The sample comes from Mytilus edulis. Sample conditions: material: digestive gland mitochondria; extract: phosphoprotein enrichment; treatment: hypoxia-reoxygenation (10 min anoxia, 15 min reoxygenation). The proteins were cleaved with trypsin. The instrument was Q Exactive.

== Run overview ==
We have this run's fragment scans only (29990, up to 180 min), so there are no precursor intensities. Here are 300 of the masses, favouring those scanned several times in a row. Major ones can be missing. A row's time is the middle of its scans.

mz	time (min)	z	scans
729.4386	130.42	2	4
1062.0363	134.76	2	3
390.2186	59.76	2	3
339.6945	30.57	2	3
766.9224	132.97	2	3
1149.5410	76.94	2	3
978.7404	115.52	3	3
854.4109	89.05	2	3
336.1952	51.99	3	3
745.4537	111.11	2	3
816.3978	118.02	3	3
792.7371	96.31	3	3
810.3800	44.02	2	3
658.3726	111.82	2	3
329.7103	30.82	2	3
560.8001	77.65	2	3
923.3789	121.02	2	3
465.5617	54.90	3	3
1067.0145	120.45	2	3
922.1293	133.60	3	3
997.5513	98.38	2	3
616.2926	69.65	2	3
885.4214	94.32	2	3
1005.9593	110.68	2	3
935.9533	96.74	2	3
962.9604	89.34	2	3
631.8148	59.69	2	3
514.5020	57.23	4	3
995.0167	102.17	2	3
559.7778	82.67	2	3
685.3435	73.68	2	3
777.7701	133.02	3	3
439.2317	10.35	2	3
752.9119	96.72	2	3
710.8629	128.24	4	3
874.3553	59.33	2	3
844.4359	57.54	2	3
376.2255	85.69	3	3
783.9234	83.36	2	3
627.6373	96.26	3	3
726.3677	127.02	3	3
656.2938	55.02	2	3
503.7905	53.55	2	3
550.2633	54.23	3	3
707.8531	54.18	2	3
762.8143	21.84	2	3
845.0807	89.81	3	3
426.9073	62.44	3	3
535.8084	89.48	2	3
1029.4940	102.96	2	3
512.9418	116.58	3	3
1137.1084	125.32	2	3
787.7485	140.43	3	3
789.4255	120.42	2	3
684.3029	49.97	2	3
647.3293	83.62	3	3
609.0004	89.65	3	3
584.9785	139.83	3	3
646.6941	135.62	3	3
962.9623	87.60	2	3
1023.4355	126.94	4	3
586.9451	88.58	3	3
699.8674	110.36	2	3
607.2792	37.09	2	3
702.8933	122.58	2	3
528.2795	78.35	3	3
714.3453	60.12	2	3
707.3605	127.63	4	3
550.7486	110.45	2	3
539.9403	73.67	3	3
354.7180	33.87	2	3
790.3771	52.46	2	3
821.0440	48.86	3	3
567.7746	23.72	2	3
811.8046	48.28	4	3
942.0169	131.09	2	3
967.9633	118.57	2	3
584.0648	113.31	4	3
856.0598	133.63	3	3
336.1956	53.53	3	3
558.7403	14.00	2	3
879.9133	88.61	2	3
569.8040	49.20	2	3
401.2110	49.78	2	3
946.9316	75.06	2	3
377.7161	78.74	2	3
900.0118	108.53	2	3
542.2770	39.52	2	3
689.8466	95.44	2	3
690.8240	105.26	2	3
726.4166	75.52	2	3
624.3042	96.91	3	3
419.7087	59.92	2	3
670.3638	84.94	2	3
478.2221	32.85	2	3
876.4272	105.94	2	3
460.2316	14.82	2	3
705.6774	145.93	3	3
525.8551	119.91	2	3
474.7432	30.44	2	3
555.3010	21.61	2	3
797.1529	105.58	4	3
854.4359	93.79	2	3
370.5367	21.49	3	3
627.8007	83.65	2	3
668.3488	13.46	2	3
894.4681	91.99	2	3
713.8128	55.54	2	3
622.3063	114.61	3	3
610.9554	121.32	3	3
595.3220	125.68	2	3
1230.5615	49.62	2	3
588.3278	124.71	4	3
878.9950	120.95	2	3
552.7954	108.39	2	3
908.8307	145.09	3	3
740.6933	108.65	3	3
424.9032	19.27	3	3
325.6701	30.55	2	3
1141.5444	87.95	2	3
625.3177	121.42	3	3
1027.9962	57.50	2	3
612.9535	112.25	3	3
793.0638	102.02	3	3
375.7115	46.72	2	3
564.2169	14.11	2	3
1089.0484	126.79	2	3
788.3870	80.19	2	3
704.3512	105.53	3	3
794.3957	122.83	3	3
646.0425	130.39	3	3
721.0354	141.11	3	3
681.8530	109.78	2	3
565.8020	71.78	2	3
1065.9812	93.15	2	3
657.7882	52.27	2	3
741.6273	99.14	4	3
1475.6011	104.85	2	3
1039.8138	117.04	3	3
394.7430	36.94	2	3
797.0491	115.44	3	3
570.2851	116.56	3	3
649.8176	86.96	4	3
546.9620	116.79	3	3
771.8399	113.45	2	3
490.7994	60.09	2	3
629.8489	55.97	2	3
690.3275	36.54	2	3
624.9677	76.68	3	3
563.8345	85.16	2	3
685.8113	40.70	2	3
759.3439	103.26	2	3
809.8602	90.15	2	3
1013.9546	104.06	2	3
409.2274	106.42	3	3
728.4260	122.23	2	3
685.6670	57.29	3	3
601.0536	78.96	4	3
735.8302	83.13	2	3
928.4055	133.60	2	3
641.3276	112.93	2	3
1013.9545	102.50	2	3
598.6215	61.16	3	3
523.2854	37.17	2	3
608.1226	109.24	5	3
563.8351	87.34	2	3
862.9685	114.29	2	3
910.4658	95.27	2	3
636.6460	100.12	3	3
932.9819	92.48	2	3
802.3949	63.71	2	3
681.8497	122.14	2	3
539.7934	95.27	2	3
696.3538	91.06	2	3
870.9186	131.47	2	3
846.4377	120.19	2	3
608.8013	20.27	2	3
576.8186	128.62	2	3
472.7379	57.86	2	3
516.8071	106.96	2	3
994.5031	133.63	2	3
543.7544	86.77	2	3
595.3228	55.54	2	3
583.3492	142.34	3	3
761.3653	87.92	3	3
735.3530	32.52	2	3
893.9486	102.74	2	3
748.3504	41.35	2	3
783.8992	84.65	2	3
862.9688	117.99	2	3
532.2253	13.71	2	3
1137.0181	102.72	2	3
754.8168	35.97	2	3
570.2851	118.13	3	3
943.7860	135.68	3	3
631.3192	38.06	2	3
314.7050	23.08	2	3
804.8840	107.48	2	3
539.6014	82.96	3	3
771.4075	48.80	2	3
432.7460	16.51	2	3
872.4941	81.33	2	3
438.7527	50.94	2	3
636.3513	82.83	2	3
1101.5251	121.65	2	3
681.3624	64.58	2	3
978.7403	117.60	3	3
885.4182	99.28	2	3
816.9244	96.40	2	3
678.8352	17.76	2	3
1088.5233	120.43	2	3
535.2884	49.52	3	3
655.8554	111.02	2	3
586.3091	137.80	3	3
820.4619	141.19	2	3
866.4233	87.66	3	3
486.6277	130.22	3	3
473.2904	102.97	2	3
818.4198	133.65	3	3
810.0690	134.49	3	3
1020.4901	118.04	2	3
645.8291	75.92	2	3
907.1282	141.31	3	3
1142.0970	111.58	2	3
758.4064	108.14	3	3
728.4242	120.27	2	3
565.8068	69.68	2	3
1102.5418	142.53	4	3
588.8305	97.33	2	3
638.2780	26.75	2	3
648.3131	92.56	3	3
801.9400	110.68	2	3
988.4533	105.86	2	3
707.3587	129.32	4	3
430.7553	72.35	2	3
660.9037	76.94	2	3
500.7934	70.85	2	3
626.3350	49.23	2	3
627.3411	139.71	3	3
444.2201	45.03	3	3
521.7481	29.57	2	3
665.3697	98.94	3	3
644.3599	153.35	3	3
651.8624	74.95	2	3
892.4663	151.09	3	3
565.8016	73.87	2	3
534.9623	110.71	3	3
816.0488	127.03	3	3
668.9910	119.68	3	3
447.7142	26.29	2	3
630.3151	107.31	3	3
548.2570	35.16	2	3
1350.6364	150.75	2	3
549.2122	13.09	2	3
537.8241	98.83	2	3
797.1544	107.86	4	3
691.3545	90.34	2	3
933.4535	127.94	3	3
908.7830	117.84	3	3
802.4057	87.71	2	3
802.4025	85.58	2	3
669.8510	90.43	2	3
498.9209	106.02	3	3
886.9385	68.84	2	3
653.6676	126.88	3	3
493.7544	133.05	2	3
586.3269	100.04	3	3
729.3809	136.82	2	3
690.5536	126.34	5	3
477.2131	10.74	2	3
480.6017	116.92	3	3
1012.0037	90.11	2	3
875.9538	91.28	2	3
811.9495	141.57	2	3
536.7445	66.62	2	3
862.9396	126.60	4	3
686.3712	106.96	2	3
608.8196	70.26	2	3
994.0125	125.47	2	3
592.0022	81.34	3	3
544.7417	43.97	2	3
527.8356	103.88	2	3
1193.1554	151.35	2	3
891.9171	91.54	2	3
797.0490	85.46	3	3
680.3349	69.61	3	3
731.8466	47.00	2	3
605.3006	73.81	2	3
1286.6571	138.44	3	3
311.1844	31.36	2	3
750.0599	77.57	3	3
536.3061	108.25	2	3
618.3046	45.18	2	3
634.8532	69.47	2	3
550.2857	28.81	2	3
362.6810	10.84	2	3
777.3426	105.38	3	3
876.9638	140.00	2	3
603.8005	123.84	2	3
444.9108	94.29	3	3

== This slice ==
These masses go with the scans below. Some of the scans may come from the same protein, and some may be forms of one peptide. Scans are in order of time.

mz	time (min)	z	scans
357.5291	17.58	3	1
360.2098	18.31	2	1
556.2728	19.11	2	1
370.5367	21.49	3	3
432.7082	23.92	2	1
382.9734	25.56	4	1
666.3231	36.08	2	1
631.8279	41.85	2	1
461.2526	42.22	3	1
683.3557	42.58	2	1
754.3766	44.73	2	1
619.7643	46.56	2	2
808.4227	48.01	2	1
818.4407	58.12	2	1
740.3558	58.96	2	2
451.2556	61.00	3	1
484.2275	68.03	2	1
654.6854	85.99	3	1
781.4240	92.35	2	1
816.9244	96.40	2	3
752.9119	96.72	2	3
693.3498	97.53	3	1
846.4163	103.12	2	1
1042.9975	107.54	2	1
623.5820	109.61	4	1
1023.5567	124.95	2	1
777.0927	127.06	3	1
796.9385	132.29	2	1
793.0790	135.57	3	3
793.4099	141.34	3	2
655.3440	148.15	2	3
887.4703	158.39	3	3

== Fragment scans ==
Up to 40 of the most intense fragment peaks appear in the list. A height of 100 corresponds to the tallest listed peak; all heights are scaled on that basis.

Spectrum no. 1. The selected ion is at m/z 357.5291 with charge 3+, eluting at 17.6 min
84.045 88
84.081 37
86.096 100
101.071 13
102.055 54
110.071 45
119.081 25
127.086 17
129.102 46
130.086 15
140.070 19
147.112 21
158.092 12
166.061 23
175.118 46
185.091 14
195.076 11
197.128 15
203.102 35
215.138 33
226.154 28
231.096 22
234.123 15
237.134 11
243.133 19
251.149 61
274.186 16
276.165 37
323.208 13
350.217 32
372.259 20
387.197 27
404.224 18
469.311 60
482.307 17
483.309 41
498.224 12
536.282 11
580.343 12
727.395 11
Ion assignments:
m/z 147.112: y1 +K
m/z 372.259: y3 +PK
m/z 469.311: y4 +P
m/z 727.395: y6 +EE
m/z 231.096: b2 +TE
m/z 129.102: y1-H2O
m/z 130.086: y1-NH3
m/z 580.343: y5-H2O
m/z 203.102: a2
m/z 323.208: PPK internal
m/z 84.045: imm E-H2O
m/z 84.081: imm K-NH3
m/z 86.096: imm L/I
m/z 102.055: imm E
Assignment: TELEEPPKK - confident
Source protein: Viral IAP-associated factor homolog,Phosducin-like protein 3,Phosducin-like protein 2 (MEDL_53262, A0A8S3UFR4)

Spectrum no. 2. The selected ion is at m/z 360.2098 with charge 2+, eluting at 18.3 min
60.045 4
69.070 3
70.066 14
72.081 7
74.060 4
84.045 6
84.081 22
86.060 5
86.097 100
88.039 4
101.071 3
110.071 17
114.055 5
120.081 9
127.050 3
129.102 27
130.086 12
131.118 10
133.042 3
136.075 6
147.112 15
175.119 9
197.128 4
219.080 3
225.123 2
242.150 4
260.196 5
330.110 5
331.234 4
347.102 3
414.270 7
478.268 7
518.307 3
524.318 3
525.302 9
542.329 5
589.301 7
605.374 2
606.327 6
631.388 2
Ion assignments:
m/z 147.112: y1 +K
m/z 260.196: y2 +L
m/z 331.234: y3 +A
m/z 478.268: y4 +M[Oxidation]
m/z 242.150: b3 +GAL
m/z 129.102: y1-H2O
m/z 130.086: y1-NH3
m/z 414.270: y4-CH4SO
m/z 101.071: a2
m/z 219.080: M[Oxidation]A internal
m/z 84.081: imm K-NH3
m/z 86.097: imm L/I
Assignment: GALM[Oxidation]ALK - confident
Source protein: C2H2-type domain-containing protein (MEDL_31182, A0A8S3SDG3)

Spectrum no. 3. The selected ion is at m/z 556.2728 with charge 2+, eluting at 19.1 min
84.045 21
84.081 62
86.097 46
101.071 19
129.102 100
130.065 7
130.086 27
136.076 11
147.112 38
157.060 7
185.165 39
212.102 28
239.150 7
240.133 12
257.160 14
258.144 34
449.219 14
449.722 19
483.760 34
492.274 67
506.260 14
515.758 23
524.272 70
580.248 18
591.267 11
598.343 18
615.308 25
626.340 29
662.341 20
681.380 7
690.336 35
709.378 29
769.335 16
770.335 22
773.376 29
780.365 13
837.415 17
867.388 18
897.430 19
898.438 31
Ion assignments:
m/z 147.112: y1 +K
m/z 615.308: y6
m/z 897.430: y9 +PNA
m/z 449.219: y9 2+
m/z 780.365: b8
m/z 129.102: y1-H2O
m/z 130.086: y1-NH3
m/z 84.045: imm E-H2O
m/z 84.081: imm K-NH3
m/z 101.071: imm Q
Assignment: VDPNAPGEQGK - probable
Source protein: Polypeptide N-acetylgalactosaminyltransferase (MEDL_27625, A0A8S3RZH6)

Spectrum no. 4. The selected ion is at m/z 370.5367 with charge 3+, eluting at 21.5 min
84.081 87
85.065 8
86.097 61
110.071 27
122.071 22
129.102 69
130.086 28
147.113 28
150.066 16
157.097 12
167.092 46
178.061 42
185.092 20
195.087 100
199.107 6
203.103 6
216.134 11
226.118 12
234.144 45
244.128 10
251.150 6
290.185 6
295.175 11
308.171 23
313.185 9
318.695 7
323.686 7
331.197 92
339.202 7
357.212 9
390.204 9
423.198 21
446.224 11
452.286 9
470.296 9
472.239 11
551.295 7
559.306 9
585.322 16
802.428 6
Ion assignments:
m/z 147.113: y1 +K
m/z 234.144: y2 +S
m/z 331.197: y3 +P
m/z 446.224: y4 +D
m/z 559.306: y5 +L
m/z 802.428: y7 +DK
m/z 195.087: b2 +GH
m/z 308.171: b3 +L
m/z 423.198: b4 +D
m/z 551.295: b5 +K
m/z 390.204: b7 2+ +LD
m/z 129.102: y1-H2O
m/z 130.086: y1-NH3
m/z 216.134: y2-H2O
m/z 313.185: y3-H2O
m/z 157.097: y3-H2O 2+
m/z 323.686: b6-H2O 2+
m/z 167.092: a2
m/z 185.092: PS internal
m/z 244.128: DK internal
m/z 251.150: HL internal
m/z 357.212: LDK internal
m/z 470.296: LDKL internal
m/z 472.239: DKLD internal
m/z 84.081: imm K-NH3
m/z 86.097: imm L/I
m/z 110.071: imm H
Assignment: GHLDKLDPSK - confident
Source protein: ATP synthase subunit alpha (MEDL_55948, A0A8S3UNN8)

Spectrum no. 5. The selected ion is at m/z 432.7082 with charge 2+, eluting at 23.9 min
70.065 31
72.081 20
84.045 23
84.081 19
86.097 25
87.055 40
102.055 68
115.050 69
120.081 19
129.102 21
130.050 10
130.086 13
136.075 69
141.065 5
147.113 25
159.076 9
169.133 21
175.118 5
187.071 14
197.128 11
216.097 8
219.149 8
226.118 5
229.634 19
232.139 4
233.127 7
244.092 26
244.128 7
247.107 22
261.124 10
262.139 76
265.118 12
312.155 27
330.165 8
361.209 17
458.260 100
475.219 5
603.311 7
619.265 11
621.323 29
Ion assignments:
m/z 147.113: y1 +K
m/z 262.139: y2 +D
m/z 361.209: y3 +V
m/z 458.260: y4 +P
m/z 229.634: y4 2+
m/z 621.323: y5 +Y
m/z 115.050: b2 +GG
m/z 244.092: b3 +E
m/z 129.102: y1-H2O
m/z 130.086: y1-NH3
m/z 244.128: y2-H2O
m/z 603.311: y5-H2O
m/z 87.055: a2
m/z 216.097: a3
m/z 159.076: GE-CO internal
m/z 169.133: PV-CO internal
m/z 187.071: GE internal
m/z 197.128: PV internal
m/z 233.127: YP-CO internal
m/z 261.124: YP internal
m/z 312.155: PVD internal
m/z 475.219: YPVD internal
m/z 70.065: imm P
m/z 72.081: imm V
m/z 84.045: imm E-H2O
m/z 84.081: imm K-NH3
m/z 102.055: imm E
m/z 136.075: imm Y
Assignment: GGEYPVDK - confident
Source protein: Ig-like domain-containing protein (MEDL_46738, A0A8S3TW36)

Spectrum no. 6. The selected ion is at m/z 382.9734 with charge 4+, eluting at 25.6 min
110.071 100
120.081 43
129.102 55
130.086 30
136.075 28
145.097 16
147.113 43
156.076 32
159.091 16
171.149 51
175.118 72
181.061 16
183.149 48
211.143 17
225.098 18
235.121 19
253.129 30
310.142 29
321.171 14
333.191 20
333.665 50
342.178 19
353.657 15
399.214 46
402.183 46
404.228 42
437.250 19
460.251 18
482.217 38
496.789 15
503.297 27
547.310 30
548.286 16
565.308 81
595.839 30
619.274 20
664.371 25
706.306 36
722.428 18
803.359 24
Ion assignments:
m/z 175.118: y1 +R
m/z 722.428: y6
m/z 496.789: y8 2+ +NR
m/z 547.310: y9 2+ +T
m/z 595.839: y10 2+ +P
m/z 211.143: b2 +PI
m/z 404.228: b7 2+
m/z 183.149: a2
m/z 110.071: imm H
Assignment: PIQPTNRPLISHR - confident
Source protein: Uncharacterized protein (MEDL_20514, A0A8S3RHB1)

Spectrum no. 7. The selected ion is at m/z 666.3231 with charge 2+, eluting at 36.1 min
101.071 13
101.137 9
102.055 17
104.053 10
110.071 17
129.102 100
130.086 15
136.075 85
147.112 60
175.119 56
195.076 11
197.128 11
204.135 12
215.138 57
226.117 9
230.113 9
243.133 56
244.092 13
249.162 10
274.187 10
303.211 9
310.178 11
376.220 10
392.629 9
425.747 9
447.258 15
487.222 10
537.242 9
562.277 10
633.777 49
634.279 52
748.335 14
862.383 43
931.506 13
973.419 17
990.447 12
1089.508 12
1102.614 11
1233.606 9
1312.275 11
Ion assignments:
m/z 147.112: y1 +K
m/z 376.220: y4 +GAT
m/z 447.258: y5 +A
m/z 562.277: y6 +D
m/z 748.335: y8 +AD
m/z 862.383: y9 +N
m/z 990.447: y10 +Q
m/z 1089.508: y11 +V
m/z 243.133: b2 +EI
m/z 129.102: y1-H2O
m/z 130.086: y1-NH3
m/z 973.419: y10-NH3
m/z 487.222: y10-NH3 2+
m/z 102.055: a1
m/z 215.138: a2
m/z 230.113: GAT internal
m/z 244.092: DAG internal
m/z 101.071: imm Q
Assignment: EIVQNADDAGATK - confident
Source protein: Sacsin/Nov domain-containing protein (MEDL_64644, A0A8S3VHG1)

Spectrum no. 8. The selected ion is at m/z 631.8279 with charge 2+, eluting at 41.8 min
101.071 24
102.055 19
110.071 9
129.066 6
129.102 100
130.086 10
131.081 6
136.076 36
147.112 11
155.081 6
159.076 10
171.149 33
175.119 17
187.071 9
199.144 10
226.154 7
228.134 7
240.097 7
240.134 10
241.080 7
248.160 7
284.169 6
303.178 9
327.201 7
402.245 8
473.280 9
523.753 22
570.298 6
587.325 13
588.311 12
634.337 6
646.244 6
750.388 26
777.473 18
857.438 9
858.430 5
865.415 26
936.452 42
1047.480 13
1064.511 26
Ion assignments:
m/z 175.119: y1 +R
m/z 303.178: y2 +Q
m/z 402.245: y3 +V
m/z 473.280: y4 +A
m/z 587.325: y5 +N
m/z 750.388: y6 +Y
m/z 865.415: y7 +D
m/z 936.452: y8 +A
m/z 1064.511: y9 +Q
m/z 199.144: b2 +VV
m/z 327.201: b3 +Q
m/z 570.298: y5-NH3
m/z 1047.480: y9-NH3
m/z 523.753: y9-H2O 2+
m/z 171.149: a2
m/z 159.076: AD-CO internal
m/z 187.071: AD internal
m/z 228.134: VQ internal
m/z 101.071: imm Q
m/z 136.076: imm Y
Assignment: VVQADYNAVQR - confident
Source protein: AP-1 complex subunit gamma (MEDL_22521, A0A8S3RJH4)

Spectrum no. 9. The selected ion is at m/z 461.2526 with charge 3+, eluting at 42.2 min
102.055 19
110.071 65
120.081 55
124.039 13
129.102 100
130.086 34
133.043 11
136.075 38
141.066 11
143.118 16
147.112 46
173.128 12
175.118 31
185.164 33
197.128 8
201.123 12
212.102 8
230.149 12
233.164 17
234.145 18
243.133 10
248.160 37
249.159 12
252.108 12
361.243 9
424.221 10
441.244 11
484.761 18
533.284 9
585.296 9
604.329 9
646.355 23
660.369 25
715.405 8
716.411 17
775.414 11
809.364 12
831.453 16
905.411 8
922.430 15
Ion assignments:
m/z 147.112: y1 +K
m/z 248.160: y2 +T
m/z 361.243: y3 +I
m/z 604.329: y5 +NE
m/z 831.453: y7 +NL
m/z 484.761: y8 2+ +H
m/z 585.296: y10 2+ +SN
m/z 129.102: y1-H2O
m/z 130.086: y1-NH3
m/z 230.149: y2-H2O
m/z 533.284: b5-H2O
m/z 185.164: a2
m/z 102.055: imm E
m/z 110.071: imm H
Assignment: VLSNHNLNEITK - confident
Source protein: AP-1 complex subunit gamma (MEDL_22521, A0A8S3RJH4)

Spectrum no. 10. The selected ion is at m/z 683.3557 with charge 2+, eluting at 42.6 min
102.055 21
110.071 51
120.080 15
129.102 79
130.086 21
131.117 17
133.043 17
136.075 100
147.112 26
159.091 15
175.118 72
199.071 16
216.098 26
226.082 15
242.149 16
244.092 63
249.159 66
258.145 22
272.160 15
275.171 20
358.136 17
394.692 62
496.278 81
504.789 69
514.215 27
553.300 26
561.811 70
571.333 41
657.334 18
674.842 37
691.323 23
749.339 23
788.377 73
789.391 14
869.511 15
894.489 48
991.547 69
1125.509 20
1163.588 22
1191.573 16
Ion assignments:
m/z 175.118: y1 +R
m/z 571.333: y4 +PIW
m/z 504.789: y8 2+
m/z 561.811: y9 2+ +N
m/z 244.092: b2 +NE
m/z 358.136: b3 +N
m/z 894.489: y7-NH3
m/z 991.547: y8-NH3
m/z 496.278: y8-NH3 2+
m/z 553.300: y9-NH3 2+
m/z 226.082: b2-H2O
m/z 216.098: a2
m/z 674.842: precursor-NH3 2+
m/z 102.055: imm E
m/z 159.091: imm W
Assignment: NENPPSRPIWR - likely
Source protein: Ig-like domain-containing protein (MEDL_46738, A0A8S3TW36), if the peptide is right

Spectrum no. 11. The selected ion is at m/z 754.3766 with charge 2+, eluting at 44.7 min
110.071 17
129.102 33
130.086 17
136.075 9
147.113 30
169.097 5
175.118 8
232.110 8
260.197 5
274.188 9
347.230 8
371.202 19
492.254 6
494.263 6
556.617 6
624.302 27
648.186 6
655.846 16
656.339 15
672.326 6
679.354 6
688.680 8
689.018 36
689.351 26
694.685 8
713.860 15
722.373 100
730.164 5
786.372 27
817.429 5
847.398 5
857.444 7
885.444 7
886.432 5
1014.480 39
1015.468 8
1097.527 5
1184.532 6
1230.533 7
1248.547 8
Ion assignments:
m/z 147.113: y1 +K
m/z 260.197: y2 +I
m/z 347.230: y3 +S
m/z 494.263: y4 +M[Oxidation]
m/z 722.373: y6 +VE
m/z 371.202: b3 +RVD
m/z 672.326: b6 +ATE
m/z 786.372: b7 +N
m/z 885.444: b8 +V
m/z 1014.480: b9 +E
m/z 1248.547: b11 +M[Oxidation]S
m/z 129.102: y1-H2O
m/z 130.086: y1-NH3
m/z 1230.533: b11-H2O
m/z 857.444: a8
Assignment: RVDATENVEM[Oxidation]SIK - confident
Source protein: Ig-like domain-containing protein (MEDL_46738, A0A8S3TW36)

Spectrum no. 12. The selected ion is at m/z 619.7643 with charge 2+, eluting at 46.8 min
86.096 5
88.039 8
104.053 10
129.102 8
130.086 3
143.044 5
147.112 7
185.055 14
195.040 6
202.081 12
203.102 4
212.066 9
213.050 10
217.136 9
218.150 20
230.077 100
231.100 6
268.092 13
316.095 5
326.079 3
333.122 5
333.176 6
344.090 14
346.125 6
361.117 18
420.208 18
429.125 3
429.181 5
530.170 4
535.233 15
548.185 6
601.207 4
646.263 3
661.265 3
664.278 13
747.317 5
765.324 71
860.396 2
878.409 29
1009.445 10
Ion assignments:
m/z 147.112: y1 +K
m/z 218.150: y2 +A
m/z 333.176: y3 +D
m/z 420.208: y4 +S
m/z 535.233: y5 +D
m/z 664.278: y6 +E
m/z 765.324: y7 +T
m/z 878.409: y8 +I
m/z 1009.445: y9 +M
m/z 230.077: b2 +DN
m/z 361.117: b3 +M
m/z 129.102: y1-H2O
m/z 130.086: y1-NH3
m/z 646.263: y6-H2O
m/z 747.317: y7-H2O
m/z 860.396: y8-H2O
m/z 212.066: b2-H2O
m/z 213.050: b2-NH3
m/z 344.090: b3-NH3
m/z 88.039: a1
m/z 202.081: a2
m/z 333.122: a3
m/z 346.125: TED internal
m/z 86.096: imm L/I
m/z 104.053: imm M
Assignment: DNMITEDSDAK - confident
Source protein: ATP synthase subunit alpha (MEDL_55948, A0A8S3UNN8)

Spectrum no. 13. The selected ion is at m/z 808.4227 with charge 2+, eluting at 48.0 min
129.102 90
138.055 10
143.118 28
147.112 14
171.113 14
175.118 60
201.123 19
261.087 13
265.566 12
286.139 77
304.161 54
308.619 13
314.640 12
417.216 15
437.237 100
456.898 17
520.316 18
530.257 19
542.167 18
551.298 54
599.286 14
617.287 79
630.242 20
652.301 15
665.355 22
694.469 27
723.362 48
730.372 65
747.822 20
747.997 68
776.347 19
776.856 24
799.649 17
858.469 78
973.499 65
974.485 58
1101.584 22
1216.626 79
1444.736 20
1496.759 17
Ion assignments:
m/z 175.118: y1 +R
m/z 304.161: y2 +E
m/z 530.257: y4 +PE
m/z 617.287: y5 +S
m/z 730.372: y6 +L
m/z 858.469: y7 +K
m/z 973.499: y8 +D
m/z 1101.584: y9 +K
m/z 551.298: y9 2+
m/z 1216.626: y10 +D
m/z 665.355: y11 2+ +I
m/z 1444.736: y12 +D
m/z 171.113: b2 +AV
m/z 286.139: b3 +D
m/z 599.286: y5-H2O
m/z 143.118: a2
m/z 201.123: LS internal
Assignment: AVDIDKDKLSPEER via the M+1 peak - confident
Source protein: Polypeptide N-acetylgalactosaminyltransferase (MEDL_27625, A0A8S3RZH6)

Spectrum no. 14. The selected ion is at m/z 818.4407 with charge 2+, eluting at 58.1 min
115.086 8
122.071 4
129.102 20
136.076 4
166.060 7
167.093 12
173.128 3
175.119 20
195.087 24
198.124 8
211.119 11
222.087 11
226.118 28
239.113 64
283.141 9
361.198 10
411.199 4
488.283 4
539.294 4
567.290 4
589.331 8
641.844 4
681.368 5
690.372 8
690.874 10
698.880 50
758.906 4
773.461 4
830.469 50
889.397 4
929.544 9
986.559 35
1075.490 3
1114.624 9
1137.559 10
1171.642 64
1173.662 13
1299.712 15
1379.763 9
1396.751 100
Ion assignments:
m/z 175.119: y1 +R
m/z 488.283: y4 +ALE
m/z 589.331: y5 +T
m/z 773.461: y7 +AL
m/z 830.469: y8 +G
m/z 929.544: y9 +V
m/z 986.559: y10 +G
m/z 1114.624: y11 +Q
m/z 1171.642: y12 +G
m/z 1299.712: y13 +Q
m/z 1396.751: y14 +P
m/z 698.880: y14 2+
m/z 239.113: b2 +TH
m/z 641.844: y13-NH3 2+
m/z 690.372: y14-NH3 2+
m/z 758.906: y15-NH3 2+
m/z 211.119: a2
m/z 198.124: PQ-CO internal
m/z 226.118: PQ internal
m/z 283.141: PQG internal
m/z 411.199: PQGQ internal
m/z 567.290: PQGQGV internal
m/z 690.874: y14-NH3 2+ 13C
Assignment: THPQGQGVGALTALER via the M+1 peak - confident
Source protein: Peroxisomal carnitine O-octanoyltransferase (MEDL_62705, A0A8S3V3E1)

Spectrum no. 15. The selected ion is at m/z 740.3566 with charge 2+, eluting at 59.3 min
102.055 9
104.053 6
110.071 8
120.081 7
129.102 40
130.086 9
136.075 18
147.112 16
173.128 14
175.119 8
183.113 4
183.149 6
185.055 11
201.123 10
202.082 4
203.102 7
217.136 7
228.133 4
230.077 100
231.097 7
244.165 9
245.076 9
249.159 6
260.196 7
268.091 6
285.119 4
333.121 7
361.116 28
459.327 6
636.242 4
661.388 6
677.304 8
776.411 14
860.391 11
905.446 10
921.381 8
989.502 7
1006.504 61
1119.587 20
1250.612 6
Compared with scan 12, this peptide measures about 241.18 Da heavier. Shared peaks include that scan's b2, b3 and y1. Moved by the same mass: scan 12's y2 to 459.327 (y4 here), y4 to 661.388 (y6 here), y5 to 776.411 (y7 here), y6 to 905.446 (y8 here), y7 to 1006.504 (y9 here).
Ion assignments:
m/z 147.112: y1 +K
m/z 260.196: y2 +L
m/z 459.327: y4 +AK
m/z 661.388: y6 +SD
m/z 776.411: y7 +D
m/z 905.446: y8 +E
m/z 1006.504: y9 +T
m/z 1119.587: y10 +I
m/z 1250.612: y11 +M
m/z 230.077: b2 +DN
m/z 361.116: b3 +M
m/z 129.102: y1-H2O
m/z 130.086: y1-NH3
m/z 202.082: a2
m/z 333.121: a3
m/z 203.102: TE-CO internal
m/z 231.097: TE internal
m/z 245.076: ED internal
m/z 102.055: imm E
m/z 104.053: imm M
Assignment: DNMITEDSDAKLK - confident
Source protein: ATP synthase subunit alpha (MEDL_55948, A0A8S3UNN8)

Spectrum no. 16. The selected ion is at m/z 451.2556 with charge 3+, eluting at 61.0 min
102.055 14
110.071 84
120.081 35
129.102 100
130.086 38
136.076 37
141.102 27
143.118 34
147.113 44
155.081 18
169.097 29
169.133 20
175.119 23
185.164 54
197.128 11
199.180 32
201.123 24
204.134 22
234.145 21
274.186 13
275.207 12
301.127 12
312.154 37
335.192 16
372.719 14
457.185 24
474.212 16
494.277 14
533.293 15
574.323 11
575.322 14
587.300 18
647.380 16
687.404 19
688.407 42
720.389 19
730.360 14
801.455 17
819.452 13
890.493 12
Ion assignments:
m/z 147.113: y1 +K
m/z 204.134: y2 +G
m/z 129.102: y1-H2O
m/z 130.086: y1-NH3
m/z 199.180: a2
m/z 110.071: imm H
Assignment: LINQHIMNLAGK - possible
Source protein: Viral IAP-associated factor homolog,Phosducin-like protein 3,Phosducin-like protein 2 (MEDL_53262, A0A8S3UFR4), if the peptide is right

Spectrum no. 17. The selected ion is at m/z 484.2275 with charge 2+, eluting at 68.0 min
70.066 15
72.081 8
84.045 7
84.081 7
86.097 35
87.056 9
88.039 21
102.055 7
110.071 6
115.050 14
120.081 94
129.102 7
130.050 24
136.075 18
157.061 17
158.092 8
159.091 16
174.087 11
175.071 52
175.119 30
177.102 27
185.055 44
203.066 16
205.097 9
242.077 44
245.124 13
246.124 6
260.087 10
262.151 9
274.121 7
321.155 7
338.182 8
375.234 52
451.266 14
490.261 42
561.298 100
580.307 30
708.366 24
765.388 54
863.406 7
Ion assignments:
m/z 175.119: y1 +R
m/z 262.151: y2 +S
m/z 375.234: y3 +L
m/z 490.261: y4 +D
m/z 561.298: y5 +A
m/z 708.366: y6 +F
m/z 765.388: y7 +G
m/z 203.066: b2 +DS
m/z 260.087: b3 +G
m/z 158.092: y1-NH3
m/z 245.124: y2-NH3
m/z 185.055: b2-H2O
m/z 242.077: b3-H2O
m/z 88.039: a1
m/z 175.071: a2
m/z 177.102: GF-CO internal
m/z 205.097: GF internal
m/z 86.097: imm L/I
m/z 120.081: imm F
Assignment: DSGFADLSR - confident
Source protein: Ig-like domain-containing protein (MEDL_46738, A0A8S3TW36)

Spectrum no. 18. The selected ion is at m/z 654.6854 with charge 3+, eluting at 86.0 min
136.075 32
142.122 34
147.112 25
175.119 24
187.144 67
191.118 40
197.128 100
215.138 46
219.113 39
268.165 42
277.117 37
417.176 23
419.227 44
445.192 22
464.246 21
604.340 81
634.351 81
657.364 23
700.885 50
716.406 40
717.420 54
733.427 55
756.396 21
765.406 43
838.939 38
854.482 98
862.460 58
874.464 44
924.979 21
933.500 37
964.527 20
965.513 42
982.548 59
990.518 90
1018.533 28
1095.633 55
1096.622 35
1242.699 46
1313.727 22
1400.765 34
Ion assignments:
m/z 147.112: y1 +K
m/z 419.227: y4 +GSQ
m/z 604.340: y5 +K[Carbamidomethyl]
m/z 717.420: y6 +I
m/z 854.482: y7 +H
m/z 982.548: y8 +Q
m/z 1095.633: y9 +L
m/z 1242.699: y10 +F
m/z 1313.727: y11 +A
m/z 657.364: y11 2+
m/z 1400.765: y12 +S
m/z 700.885: y12 2+
m/z 765.406: y13 2+ +E
m/z 838.939: y14 2+ +F
m/z 874.464: y15 2+ +A
m/z 924.979: y16 2+ +T
m/z 215.138: b2 +IT
m/z 964.527: y8-H2O
m/z 965.513: y8-NH3
m/z 756.396: y13-H2O 2+
m/z 197.128: b2-H2O
m/z 268.165: b3-H2O
m/z 187.144: a2
m/z 191.118: AF-CO internal
m/z 219.113: AF internal
m/z 277.117: FE internal
Assignment: ITAFESAFLQHIK[Carbamidomethyl]GSQK - likely
Source protein: ATP synthase subunit alpha (MEDL_55948, A0A8S3UNN8), if the peptide is right

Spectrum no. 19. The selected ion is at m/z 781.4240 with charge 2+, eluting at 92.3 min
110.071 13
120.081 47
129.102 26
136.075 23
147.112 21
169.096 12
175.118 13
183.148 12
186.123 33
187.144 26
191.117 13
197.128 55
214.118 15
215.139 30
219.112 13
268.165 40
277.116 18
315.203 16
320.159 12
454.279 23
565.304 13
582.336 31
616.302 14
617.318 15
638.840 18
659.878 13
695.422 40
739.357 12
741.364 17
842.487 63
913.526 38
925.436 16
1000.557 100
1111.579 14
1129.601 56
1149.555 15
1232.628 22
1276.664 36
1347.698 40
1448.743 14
Ion assignments:
m/z 147.112: y1 +K
m/z 454.279: y3 +H[Carbamidomethyl]I
m/z 582.336: y4 +Q
m/z 695.422: y5 +L
m/z 842.487: y6 +F
m/z 913.526: y7 +A
m/z 1000.557: y8 +S
m/z 1129.601: y9 +E
m/z 565.304: y9 2+
m/z 1276.664: y10 +F
m/z 638.840: y10 2+
m/z 1347.698: y11 +A
m/z 1448.743: y12 +T
m/z 215.139: b2 +IT
m/z 129.102: y1-H2O
m/z 1111.579: y9-H2O
m/z 197.128: b2-H2O
m/z 268.165: b3-H2O
m/z 187.144: a2
m/z 191.117: AF-CO internal
m/z 219.112: AF internal
m/z 277.116: FE internal
m/z 320.159: TAF internal
m/z 110.071: imm H
m/z 120.081: imm F
Assignment: ITAFESAFLQH[Carbamidomethyl]IK - likely
Source protein: ATP synthase subunit alpha (MEDL_55948, A0A8S3UNN8), if the peptide is right

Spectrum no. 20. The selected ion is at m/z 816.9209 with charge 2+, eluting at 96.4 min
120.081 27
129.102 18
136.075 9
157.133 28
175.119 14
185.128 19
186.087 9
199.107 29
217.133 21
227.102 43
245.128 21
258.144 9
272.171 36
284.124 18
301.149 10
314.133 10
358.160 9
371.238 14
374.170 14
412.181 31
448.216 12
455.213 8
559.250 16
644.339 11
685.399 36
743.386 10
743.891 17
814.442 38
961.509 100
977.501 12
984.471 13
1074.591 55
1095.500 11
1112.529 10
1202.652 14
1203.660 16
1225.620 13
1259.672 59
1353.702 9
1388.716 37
Ion assignments:
m/z 175.119: y1 +R
m/z 272.171: y2 +P
m/z 371.238: y3 +V
m/z 685.399: y6 +SQV
m/z 814.442: y7 +E
m/z 961.509: y8 +F
m/z 1074.591: y9 +I
m/z 1202.652: y10 +Q
m/z 1259.672: y11 +G
m/z 1388.716: y12 +E
m/z 743.386: y13 2+ +P
m/z 245.128: b2 +FP
m/z 374.170: b3 +E
m/z 559.250: b5 +GQ
m/z 217.133: a2
m/z 186.087: GQ internal
m/z 199.107: PE-CO internal
m/z 227.102: PE internal
m/z 284.124: PEG internal
m/z 412.181: PEGQ internal
m/z 120.081: imm F
m/z 743.891: y13 2+ 13C
m/z 1203.660: y10 13C
Assignment: FPEGQIFESQVVPR - confident
Source protein: Ig-like domain-containing protein (MEDL_46738, A0A8S3TW36)

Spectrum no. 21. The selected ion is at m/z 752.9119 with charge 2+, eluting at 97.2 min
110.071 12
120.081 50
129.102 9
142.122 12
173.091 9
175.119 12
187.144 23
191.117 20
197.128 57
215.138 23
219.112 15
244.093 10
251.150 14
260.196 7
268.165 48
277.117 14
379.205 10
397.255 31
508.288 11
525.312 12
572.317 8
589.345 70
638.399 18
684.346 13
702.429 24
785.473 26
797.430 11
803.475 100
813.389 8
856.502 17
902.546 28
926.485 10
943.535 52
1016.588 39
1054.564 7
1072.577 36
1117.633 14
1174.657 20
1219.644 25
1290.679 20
Ion assignments:
m/z 260.196: y2 +IK
m/z 397.255: y3 +H
m/z 525.312: y4 +Q
m/z 638.399: y5 +L
m/z 856.502: y7 +AF
m/z 943.535: y8 +S
m/z 1072.577: y9 +E
m/z 1219.644: y10 +F
m/z 1290.679: y11 +A
m/z 215.138: b2 +IT
m/z 129.102: y1-H2O
m/z 508.288: y4-NH3
m/z 1054.564: y9-H2O
m/z 197.128: b2-H2O
m/z 268.165: b3-H2O
m/z 187.144: a2
m/z 173.091: TA internal
m/z 191.117: AF-CO internal
m/z 219.112: AF internal
m/z 251.150: HI internal
m/z 277.117: FE internal
m/z 379.205: LQH internal
m/z 110.071: imm H
m/z 120.081: imm F
Assignment: ITAFESAFLQHIK - confident
Source protein: ATP synthase subunit alpha (MEDL_55948, A0A8S3UNN8)
Apparently also in the isolation window: GDASGTNVTLPAVFR, charge 2, m/z 752.89; its peaks: y1 175.119, b3 244.093, y5 589.345, y6 702.429, y7 803.475, y8 902.546, y9 1016.588, y10 1117.633, y11 1174.657

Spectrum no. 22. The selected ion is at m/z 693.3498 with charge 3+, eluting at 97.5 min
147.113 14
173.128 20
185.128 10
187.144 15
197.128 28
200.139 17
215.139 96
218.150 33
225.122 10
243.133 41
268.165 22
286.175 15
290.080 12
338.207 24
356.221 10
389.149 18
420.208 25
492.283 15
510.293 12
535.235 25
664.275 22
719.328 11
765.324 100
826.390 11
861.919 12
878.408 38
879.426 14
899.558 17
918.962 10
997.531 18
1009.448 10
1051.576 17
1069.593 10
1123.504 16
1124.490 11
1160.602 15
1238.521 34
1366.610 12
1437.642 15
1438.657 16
Compared with scan 12, this peptide measures about 839.51 Da heavier. Recurring here: scan 12's y1, y2, y4, y5, y6, y7, y8 and y9. Moved by the same mass: that scan's b2 to 1069.593 (b10 here).
Ion assignments:
m/z 147.113: y1 +K
m/z 218.150: y2 +A
m/z 420.208: y4 +SD
m/z 535.235: y5 +D
m/z 664.275: y6 +E
m/z 765.324: y7 +T
m/z 878.408: y8 +I
m/z 1009.448: y9 +M
m/z 1238.521: y11 +DN
m/z 1366.610: y12 +K
m/z 1437.642: y13 +A
m/z 719.328: y13 2+
m/z 826.390: y15 2+ +TI
m/z 861.919: y16 2+ +A
m/z 243.133: b2 +EL
m/z 356.221: b3 +L
m/z 1069.593: b10
m/z 200.139: y2-H2O
m/z 225.122: b2-H2O
m/z 338.207: b3-H2O
m/z 510.293: b5-H2O
m/z 1051.576: b10-H2O
m/z 215.139: a2
m/z 185.128: LA internal
m/z 268.165: LAT-H2O internal
m/z 286.175: LAT internal
m/z 1438.657: y13 13C
Assignment: ELLATIAKDNMITEDSDAK - confident
Source protein: ATP synthase subunit alpha (MEDL_55948, A0A8S3UNN8)

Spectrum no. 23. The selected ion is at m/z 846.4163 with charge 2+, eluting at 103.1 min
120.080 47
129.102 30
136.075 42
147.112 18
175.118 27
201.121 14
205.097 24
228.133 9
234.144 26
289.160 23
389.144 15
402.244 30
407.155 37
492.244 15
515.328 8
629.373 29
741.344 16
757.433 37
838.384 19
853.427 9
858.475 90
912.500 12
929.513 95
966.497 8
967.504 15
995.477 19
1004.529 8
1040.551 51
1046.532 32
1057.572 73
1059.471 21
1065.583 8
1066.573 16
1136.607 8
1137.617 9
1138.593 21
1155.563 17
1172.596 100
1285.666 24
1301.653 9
Ion assignments:
m/z 175.118: y1 +R
m/z 289.160: y2 +N
m/z 402.244: y3 +L
m/z 515.328: y4 +L
m/z 629.373: y5 +N
m/z 757.433: y6 +Q
m/z 858.475: y7 +T
m/z 929.513: y8 +A
m/z 1057.572: y9 +Q
m/z 1172.596: y10 +D
m/z 1285.666: y11 +L
m/z 205.097: b2 +FG
m/z 407.155: b4 +SD
m/z 1040.551: y9-NH3
m/z 1155.563: y10-NH3
m/z 389.144: b4-H2O
m/z 228.133: NL internal
m/z 120.080: imm F
Assignment: FGSDLDQATQNLLNR - confident
Source protein: ATP synthase subunit alpha (MEDL_55948, A0A8S3UNN8)

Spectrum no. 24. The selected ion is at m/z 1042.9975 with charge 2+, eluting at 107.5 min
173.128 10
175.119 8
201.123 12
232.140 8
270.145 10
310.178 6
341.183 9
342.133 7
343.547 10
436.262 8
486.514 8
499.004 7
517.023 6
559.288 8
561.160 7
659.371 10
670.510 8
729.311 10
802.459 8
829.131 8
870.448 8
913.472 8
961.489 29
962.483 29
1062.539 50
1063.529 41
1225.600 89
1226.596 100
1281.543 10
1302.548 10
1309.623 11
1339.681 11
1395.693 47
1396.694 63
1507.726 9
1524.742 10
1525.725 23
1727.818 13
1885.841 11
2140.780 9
Ion assignments:
m/z 175.119: y1 +R
m/z 232.140: y2 +G
m/z 961.489: y9
m/z 1062.539: y10 +T
m/z 1225.600: y11 +Y
m/z 1395.693: y13 +GI
m/z 1524.742: y14 +E
m/z 201.123: b2 +SL
m/z 1507.726: y14-NH3
m/z 270.145: b3-H2O
m/z 341.183: b4-H2O
m/z 729.311: b8-H2O
m/z 173.128: a2
m/z 1226.596: y11 13C
m/z 1396.694: y13 13C
Assignment: SLSASDEGIYTC[Carbamidomethyl]AASNILGR - probable
Source protein: Ig-like domain-containing protein (MEDL_46738, A0A8S3TW36)

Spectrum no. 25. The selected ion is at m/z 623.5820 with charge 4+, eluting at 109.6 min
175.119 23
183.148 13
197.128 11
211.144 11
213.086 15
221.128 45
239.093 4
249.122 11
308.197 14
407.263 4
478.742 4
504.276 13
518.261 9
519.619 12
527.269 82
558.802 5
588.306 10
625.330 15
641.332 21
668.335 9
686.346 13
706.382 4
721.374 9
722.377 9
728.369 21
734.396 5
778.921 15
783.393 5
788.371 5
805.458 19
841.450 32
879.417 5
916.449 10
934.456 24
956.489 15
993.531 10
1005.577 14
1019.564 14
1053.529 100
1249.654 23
Ion assignments:
m/z 175.119: y1 +R
m/z 504.276: y4 +TLD
m/z 641.332: y5 +H
m/z 728.369: y6 +S
m/z 841.450: y7 +L
m/z 956.489: y8 +D
m/z 478.742: y8 2+
m/z 1053.529: y9 +P
m/z 527.269: y9 2+
m/z 1249.654: y11 +PV
m/z 625.330: y11 2+
m/z 778.921: y14 2+ +PPL
m/z 519.619: y14 3+
m/z 249.122: b2 +TF
m/z 934.456: b8
m/z 734.396: b20 3+
m/z 518.261: y9-H2O 2+
m/z 916.449: b8-H2O
m/z 221.128: a2
m/z 183.148: LP-CO internal
m/z 197.128: PV internal
m/z 211.144: LP internal
m/z 213.086: PD internal
m/z 308.197: LPP internal
m/z 407.263: PLPV internal
Assignment: TFSNQDKLPPLPVPDLSHTLDR via the M+1 peak - confident
Source protein: Peroxisomal carnitine O-octanoyltransferase (MEDL_62705, A0A8S3V3E1)

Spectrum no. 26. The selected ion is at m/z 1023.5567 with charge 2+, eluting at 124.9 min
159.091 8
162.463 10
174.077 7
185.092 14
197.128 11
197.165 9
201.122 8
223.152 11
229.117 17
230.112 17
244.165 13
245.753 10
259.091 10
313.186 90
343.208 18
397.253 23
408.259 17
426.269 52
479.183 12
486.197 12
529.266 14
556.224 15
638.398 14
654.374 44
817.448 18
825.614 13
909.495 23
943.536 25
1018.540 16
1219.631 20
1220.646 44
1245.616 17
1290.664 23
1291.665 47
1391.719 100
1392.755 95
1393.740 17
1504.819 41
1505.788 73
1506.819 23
Ion assignments:
m/z 397.253: y3 +HIK
m/z 638.398: y5 +LQ
m/z 943.536: y8 +SAF
m/z 1219.631: y10 +FE
m/z 1290.664: y11 +A
m/z 1391.719: y12 +T
m/z 1504.819: y13 +I
m/z 229.117: b2 +LD
m/z 654.374: b6
m/z 201.122: a2
m/z 313.186: PSK internal
m/z 426.269: PSKI internal
m/z 1291.665: y11 13C
Assignment: LDPSKITAFESAFLQHIK via the M+1 peak - probable
Source protein: ATP synthase subunit alpha (MEDL_55948, A0A8S3UNN8)

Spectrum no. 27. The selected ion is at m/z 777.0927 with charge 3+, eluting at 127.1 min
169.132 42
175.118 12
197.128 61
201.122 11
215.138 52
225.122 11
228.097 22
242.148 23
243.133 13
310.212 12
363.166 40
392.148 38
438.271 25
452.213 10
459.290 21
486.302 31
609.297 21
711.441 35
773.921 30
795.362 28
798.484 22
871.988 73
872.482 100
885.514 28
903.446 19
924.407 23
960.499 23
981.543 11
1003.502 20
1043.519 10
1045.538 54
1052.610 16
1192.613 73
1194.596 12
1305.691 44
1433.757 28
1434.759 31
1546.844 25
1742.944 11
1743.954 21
Ion assignments:
m/z 175.118: y1 +R
m/z 486.302: y4 +PTL
m/z 711.441: y6 +PK
m/z 798.484: y7 +S
m/z 885.514: y8 +S
m/z 1045.538: y9 +C[Carbamidomethyl]
m/z 1192.613: y10 +F
m/z 1305.691: y11 +L
m/z 1433.757: y12 +Q
m/z 1546.844: y13 +L
m/z 773.921: y13 2+
m/z 1742.944: y15 +PV
m/z 871.988: y15 2+
m/z 243.133: b2 +EL
m/z 225.122: b2-H2O
m/z 215.138: a2
m/z 169.132: VP-CO internal
m/z 197.128: VP internal
m/z 201.122: LS internal
m/z 242.148: LQ internal
m/z 310.212: PVL internal
m/z 438.271: PVLQ internal
m/z 1434.759: y12 13C
m/z 1743.954: y15 13C
Assignment: ELSSAVPVLQLFC[Carbamidomethyl]SSPKPTLR - confident
Source protein: Coatomer subunit gamma (MEDL_9905, A0A8S3QIL6)

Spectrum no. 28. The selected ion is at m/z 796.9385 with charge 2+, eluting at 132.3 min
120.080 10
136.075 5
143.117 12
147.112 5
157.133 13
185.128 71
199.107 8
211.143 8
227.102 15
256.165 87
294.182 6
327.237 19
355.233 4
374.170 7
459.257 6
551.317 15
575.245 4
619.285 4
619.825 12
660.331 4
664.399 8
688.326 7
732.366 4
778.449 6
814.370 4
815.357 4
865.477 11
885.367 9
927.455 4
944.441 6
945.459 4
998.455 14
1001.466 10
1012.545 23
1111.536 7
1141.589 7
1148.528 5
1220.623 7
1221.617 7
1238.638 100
Ion assignments:
m/z 147.112: y1 +K
m/z 294.182: y2 +F
m/z 551.317: y5 +GSL
m/z 664.399: y6 +L
m/z 778.449: y7 +N
m/z 865.477: y8 +S
m/z 1012.545: y9 +F
m/z 1141.589: y10 +E
m/z 1238.638: y11 +P
m/z 619.825: y11 2+
m/z 185.128: b2 +LA
m/z 256.165: b3 +A
m/z 355.233: b4 +V
m/z 1220.623: y11-H2O
m/z 1221.617: y11-NH3
m/z 157.133: a2
m/z 327.237: a4
m/z 199.107: PE-CO internal
m/z 227.102: PE internal
m/z 374.170: PEF internal
m/z 575.245: PEFSN internal
m/z 688.326: PEFSNL internal
m/z 120.080: imm F
Assignment: LAAVPEFSNLGSLFK - confident
Source protein: Coatomer subunit gamma (MEDL_9905, A0A8S3QIL6)

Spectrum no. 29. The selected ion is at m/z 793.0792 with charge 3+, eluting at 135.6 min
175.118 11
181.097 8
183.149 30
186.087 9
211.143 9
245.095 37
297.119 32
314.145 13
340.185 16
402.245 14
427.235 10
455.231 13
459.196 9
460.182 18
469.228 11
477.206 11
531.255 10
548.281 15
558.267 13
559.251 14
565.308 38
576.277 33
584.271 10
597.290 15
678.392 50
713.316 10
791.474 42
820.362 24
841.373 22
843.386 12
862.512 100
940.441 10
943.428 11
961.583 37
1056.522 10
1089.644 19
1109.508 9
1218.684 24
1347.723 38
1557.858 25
Ion assignments:
m/z 175.118: y1 +R
m/z 402.245: y4 +AGV
m/z 565.308: y5 +Y
m/z 678.392: y6 +I
m/z 791.474: y7 +I
m/z 862.512: y8 +A
m/z 961.583: y9 +V
m/z 1089.644: y10 +Q
m/z 1218.684: y11 +E
m/z 1347.723: y12 +E
m/z 1557.858: y14 +PI
m/z 186.087: b2 +QG
m/z 314.145: b3 +Q
m/z 477.206: b4 +Y
m/z 576.277: b5 +V
m/z 820.362: b7 +PM[Oxidation]
m/z 548.281: y5-NH3
m/z 297.119: b3-NH3
m/z 459.196: b4-H2O
m/z 460.182: b4-NH3
m/z 558.267: b5-H2O
m/z 559.251: b5-NH3
m/z 183.149: PI-CO internal
m/z 211.143: PI internal
m/z 245.095: PM[Oxidation] internal
m/z 340.185: PIE internal
m/z 455.231: PM[Oxidation]PI internal
m/z 469.228: PIEE internal
m/z 584.271: PM[Oxidation]PIE internal
m/z 597.290: PIEEQ internal
m/z 713.316: PM[Oxidation]PIEE internal
Assignment: QGQYVPM[Oxidation]PIEEQVAIIYAGVR - confident
Source protein: ATP synthase subunit alpha (MEDL_55948, A0A8S3UNN8)

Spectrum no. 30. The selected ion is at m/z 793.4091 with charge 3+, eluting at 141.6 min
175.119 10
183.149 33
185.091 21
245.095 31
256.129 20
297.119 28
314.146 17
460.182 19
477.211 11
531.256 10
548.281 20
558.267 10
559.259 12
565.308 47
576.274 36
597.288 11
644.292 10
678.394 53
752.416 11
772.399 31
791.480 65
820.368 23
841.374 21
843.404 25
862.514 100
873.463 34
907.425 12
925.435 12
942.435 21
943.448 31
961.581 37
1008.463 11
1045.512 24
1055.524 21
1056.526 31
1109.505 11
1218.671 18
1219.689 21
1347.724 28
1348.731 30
Ion assignments:
m/z 175.119: y1 +R
m/z 565.308: y5
m/z 678.394: y6 +I
m/z 791.480: y7 +I
m/z 862.514: y8 +A
m/z 961.581: y9 +V
m/z 1218.671: y11 +EQ
m/z 1347.724: y12 +E
m/z 314.146: b3 +QGQ
m/z 477.211: b4 +Y
m/z 576.274: b5 +V
m/z 820.368: b7 +PM[Oxidation]
m/z 548.281: y5-NH3
m/z 297.119: b3-NH3
m/z 460.182: b4-NH3
m/z 558.267: b5-H2O
m/z 245.095: PM[Oxidation] internal
m/z 597.288: PIEEQ internal
m/z 1348.731: y12 13C
Assignment: QGQYVPM[Oxidation]PIEEQVAIIYAGVR via the M+1 peak - likely or QGQYVPM[Oxidation]PIEEQ[Deamidated]VAIIYAGVR - unlikely
The 1 Da shift has two readings: isotope or deamidation.
Source protein: ATP synthase subunit alpha (MEDL_55948, A0A8S3UNN8)

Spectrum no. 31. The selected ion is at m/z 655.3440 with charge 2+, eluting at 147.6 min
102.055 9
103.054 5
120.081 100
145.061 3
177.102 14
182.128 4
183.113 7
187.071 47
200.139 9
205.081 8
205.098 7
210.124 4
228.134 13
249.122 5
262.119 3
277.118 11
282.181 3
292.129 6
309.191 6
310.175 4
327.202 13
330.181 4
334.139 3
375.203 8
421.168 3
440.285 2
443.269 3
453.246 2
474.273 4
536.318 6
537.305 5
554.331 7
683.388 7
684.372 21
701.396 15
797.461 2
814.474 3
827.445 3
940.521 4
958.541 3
Ion assignments:
m/z 205.081: y2 +EG
m/z 228.134: b2 +QV
m/z 327.202: b3 +V
m/z 440.285: b4 +L
m/z 554.331: b5 +N
m/z 701.396: b6 +F
m/z 814.474: b7 +L
m/z 958.541: b9 +SG
m/z 187.071: y2-H2O
m/z 334.139: y3-H2O
m/z 210.124: b2-H2O
m/z 309.191: b3-H2O
m/z 310.175: b3-NH3
m/z 536.318: b5-H2O
m/z 537.305: b5-NH3
m/z 683.388: b6-H2O
m/z 684.372: b6-NH3
m/z 797.461: b7-NH3
m/z 940.521: b9-H2O
m/z 200.139: a2
m/z 145.061: SG internal
m/z 177.102: GF-CO internal
m/z 205.098: GF internal
m/z 249.122: FE-CO internal
m/z 262.119: NF internal
m/z 277.118: FE internal
m/z 292.129: SGF internal
m/z 375.203: LNF internal
m/z 421.168: SGFE internal
m/z 474.273: VLNF internal
m/z 102.055: imm E
m/z 120.081: imm F
Assignment: QVVLNFLSGFEG - confident
Source protein: ATP synthase subunit alpha (MEDL_55948, A0A8S3UNN8)

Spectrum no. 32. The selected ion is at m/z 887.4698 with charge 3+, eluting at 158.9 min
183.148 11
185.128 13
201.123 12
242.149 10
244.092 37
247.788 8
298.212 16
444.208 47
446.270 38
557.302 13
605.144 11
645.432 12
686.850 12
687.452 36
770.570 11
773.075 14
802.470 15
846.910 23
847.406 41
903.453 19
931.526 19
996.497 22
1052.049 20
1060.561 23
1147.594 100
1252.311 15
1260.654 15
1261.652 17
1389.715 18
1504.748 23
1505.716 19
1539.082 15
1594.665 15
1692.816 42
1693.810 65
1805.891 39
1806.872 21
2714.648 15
Ion assignments: none
Assignment: unidentified
Seems to contain ions of: SLQDIIAILGMDELSEEDKLTVAR, charge 3, m/z 887.13; its peaks: b2 201.123, b4 444.208, y4 446.270, y6 687.452, y8 931.526, y9 1060.561, y10 1147.594, y12 1389.715, y13 1504.748, y15 1692.816, y16 1805.891

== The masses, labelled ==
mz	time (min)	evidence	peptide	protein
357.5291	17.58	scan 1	TELEEPPKK	Viral IAP-associated factor homolog,Phosducin-like protein 3,Phosducin-like protein 2 (A0A8S3UFR4)
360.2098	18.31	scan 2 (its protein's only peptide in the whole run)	GALM[Oxidation]ALK	C2H2-type domain-containing protein (A0A8S3SDG3) (rests on one peptide)
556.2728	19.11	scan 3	VDPNAPGEQGK	Polypeptide N-acetylgalactosaminyltransferase (A0A8S3RZH6)
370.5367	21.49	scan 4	GHLDKLDPSK	ATP synthase subunit alpha (A0A8S3UNN8)
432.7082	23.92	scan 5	GGEYPVDK	Ig-like domain-containing protein (A0A8S3TW36)
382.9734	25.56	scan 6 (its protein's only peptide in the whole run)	PIQPTNRPLISHR	Uncharacterized protein (A0A8S3RHB1) (rests on one peptide)
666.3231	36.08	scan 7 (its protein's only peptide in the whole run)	EIVQNADDAGATK	Sacsin/Nov domain-containing protein (A0A8S3VHG1) (rests on one peptide)
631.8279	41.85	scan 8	VVQADYNAVQR	AP-1 complex subunit gamma (A0A8S3RJH4)
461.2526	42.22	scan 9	VLSNHNLNEITK	AP-1 complex subunit gamma (A0A8S3RJH4)
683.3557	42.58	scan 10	NENPPSRPIWR (uncertain)	Ig-like domain-containing protein (A0A8S3TW36), if the peptide is right
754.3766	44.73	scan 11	RVDATENVEM[Oxidation]SIK	Ig-like domain-containing protein (A0A8S3TW36)
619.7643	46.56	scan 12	DNMITEDSDAK	ATP synthase subunit alpha (A0A8S3UNN8)
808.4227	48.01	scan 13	AVDIDKDKLSPEER via the M+1 peak	Polypeptide N-acetylgalactosaminyltransferase (A0A8S3RZH6)
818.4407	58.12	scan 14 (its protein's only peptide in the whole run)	THPQGQGVGALTALER via the M+1 peak	Peroxisomal carnitine O-octanoyltransferase (A0A8S3V3E1) (rests on one peptide)
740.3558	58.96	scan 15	DNMITEDSDAKLK	ATP synthase subunit alpha (A0A8S3UNN8)
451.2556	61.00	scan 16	LINQHIMNLAGK (uncertain)	Viral IAP-associated factor homolog,Phosducin-like protein 3,Phosducin-like protein 2 (A0A8S3UFR4), if the peptide is right
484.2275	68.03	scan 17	DSGFADLSR	Ig-like domain-containing protein (A0A8S3TW36)
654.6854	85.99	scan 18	ITAFESAFLQHIK[Carbamidomethyl]GSQK (uncertain)	ATP synthase subunit alpha (A0A8S3UNN8), if the peptide is right
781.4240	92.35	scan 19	ITAFESAFLQH[Carbamidomethyl]IK (uncertain)	ATP synthase subunit alpha (A0A8S3UNN8), if the peptide is right
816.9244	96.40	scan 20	FPEGQIFESQVVPR	Ig-like domain-containing protein (A0A8S3TW36)
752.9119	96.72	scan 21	ITAFESAFLQHIK	ATP synthase subunit alpha (A0A8S3UNN8)
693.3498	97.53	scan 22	ELLATIAKDNMITEDSDAK	ATP synthase subunit alpha (A0A8S3UNN8)
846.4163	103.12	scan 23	FGSDLDQATQNLLNR	ATP synthase subunit alpha (A0A8S3UNN8)
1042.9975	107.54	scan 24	SLSASDEGIYTC[Carbamidomethyl]AASNILGR	Ig-like domain-containing protein (A0A8S3TW36)
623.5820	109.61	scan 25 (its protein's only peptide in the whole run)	TFSNQDKLPPLPVPDLSHTLDR via the M+1 peak	Peroxisomal carnitine O-octanoyltransferase (A0A8S3V3E1) (rests on one peptide)
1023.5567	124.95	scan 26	LDPSKITAFESAFLQHIK via the M+1 peak	ATP synthase subunit alpha (A0A8S3UNN8)
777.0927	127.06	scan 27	ELSSAVPVLQLFC[Carbamidomethyl]SSPKPTLR	Coatomer subunit gamma (A0A8S3QIL6)
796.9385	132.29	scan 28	LAAVPEFSNLGSLFK	Coatomer subunit gamma (A0A8S3QIL6)
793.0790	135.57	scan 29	QGQYVPM[Oxidation]PIEEQVAIIYAGVR	ATP synthase subunit alpha (A0A8S3UNN8)
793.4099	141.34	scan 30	QGQYVPM[Oxidation]PIEEQVAIIYAGVR via the M+1 peak (uncertain)	ATP synthase subunit alpha (A0A8S3UNN8)
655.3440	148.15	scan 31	QVVLNFLSGFEG	ATP synthase subunit alpha (A0A8S3UNN8)
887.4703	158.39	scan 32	unknown	-

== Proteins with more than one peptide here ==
- Scans 3 and 13: 2 peptides of Polypeptide N-acetylgalactosaminyltransferase (MEDL_27625, A0A8S3RZH6). These scans cover residues 133-157 of its 978 residues.
- Scans 4, 12, 15, 21, 22, 23, 26, 29, 30 and 31: 9 peptides of ATP synthase subunit alpha (MEDL_55948, A0A8S3UNN8). These scans cover residues 448-462, 472-515 and 520-552 of its 552 residues. Scans 18 and 19 may belong here too.
- Scans 5, 11, 17, 20 and 24: 5 peptides of Ig-like domain-containing protein (MEDL_46738, A0A8S3TW36). These scans cover residues 130-142, 294-313, 328-341, 596-603 and 618-626 of its 685 residues. Scan 10 may belong here too.
- Scans 8 and 9: 2 peptides of AP-1 complex subunit gamma (MEDL_22521, A0A8S3RJH4). These scans cover residues 344-354 and 483-494 of its 756 residues.
- Scans 14 and 25: 2 peptides of Peroxisomal carnitine O-octanoyltransferase (MEDL_62705, A0A8S3V3E1). These scans cover residues 44-65 and 263-278 of its 663 residues.
- Scans 27 and 28: 2 peptides of Coatomer subunit gamma (MEDL_9905, A0A8S3QIL6). These scans cover residues 284-304 and 617-631 of its 874 residues.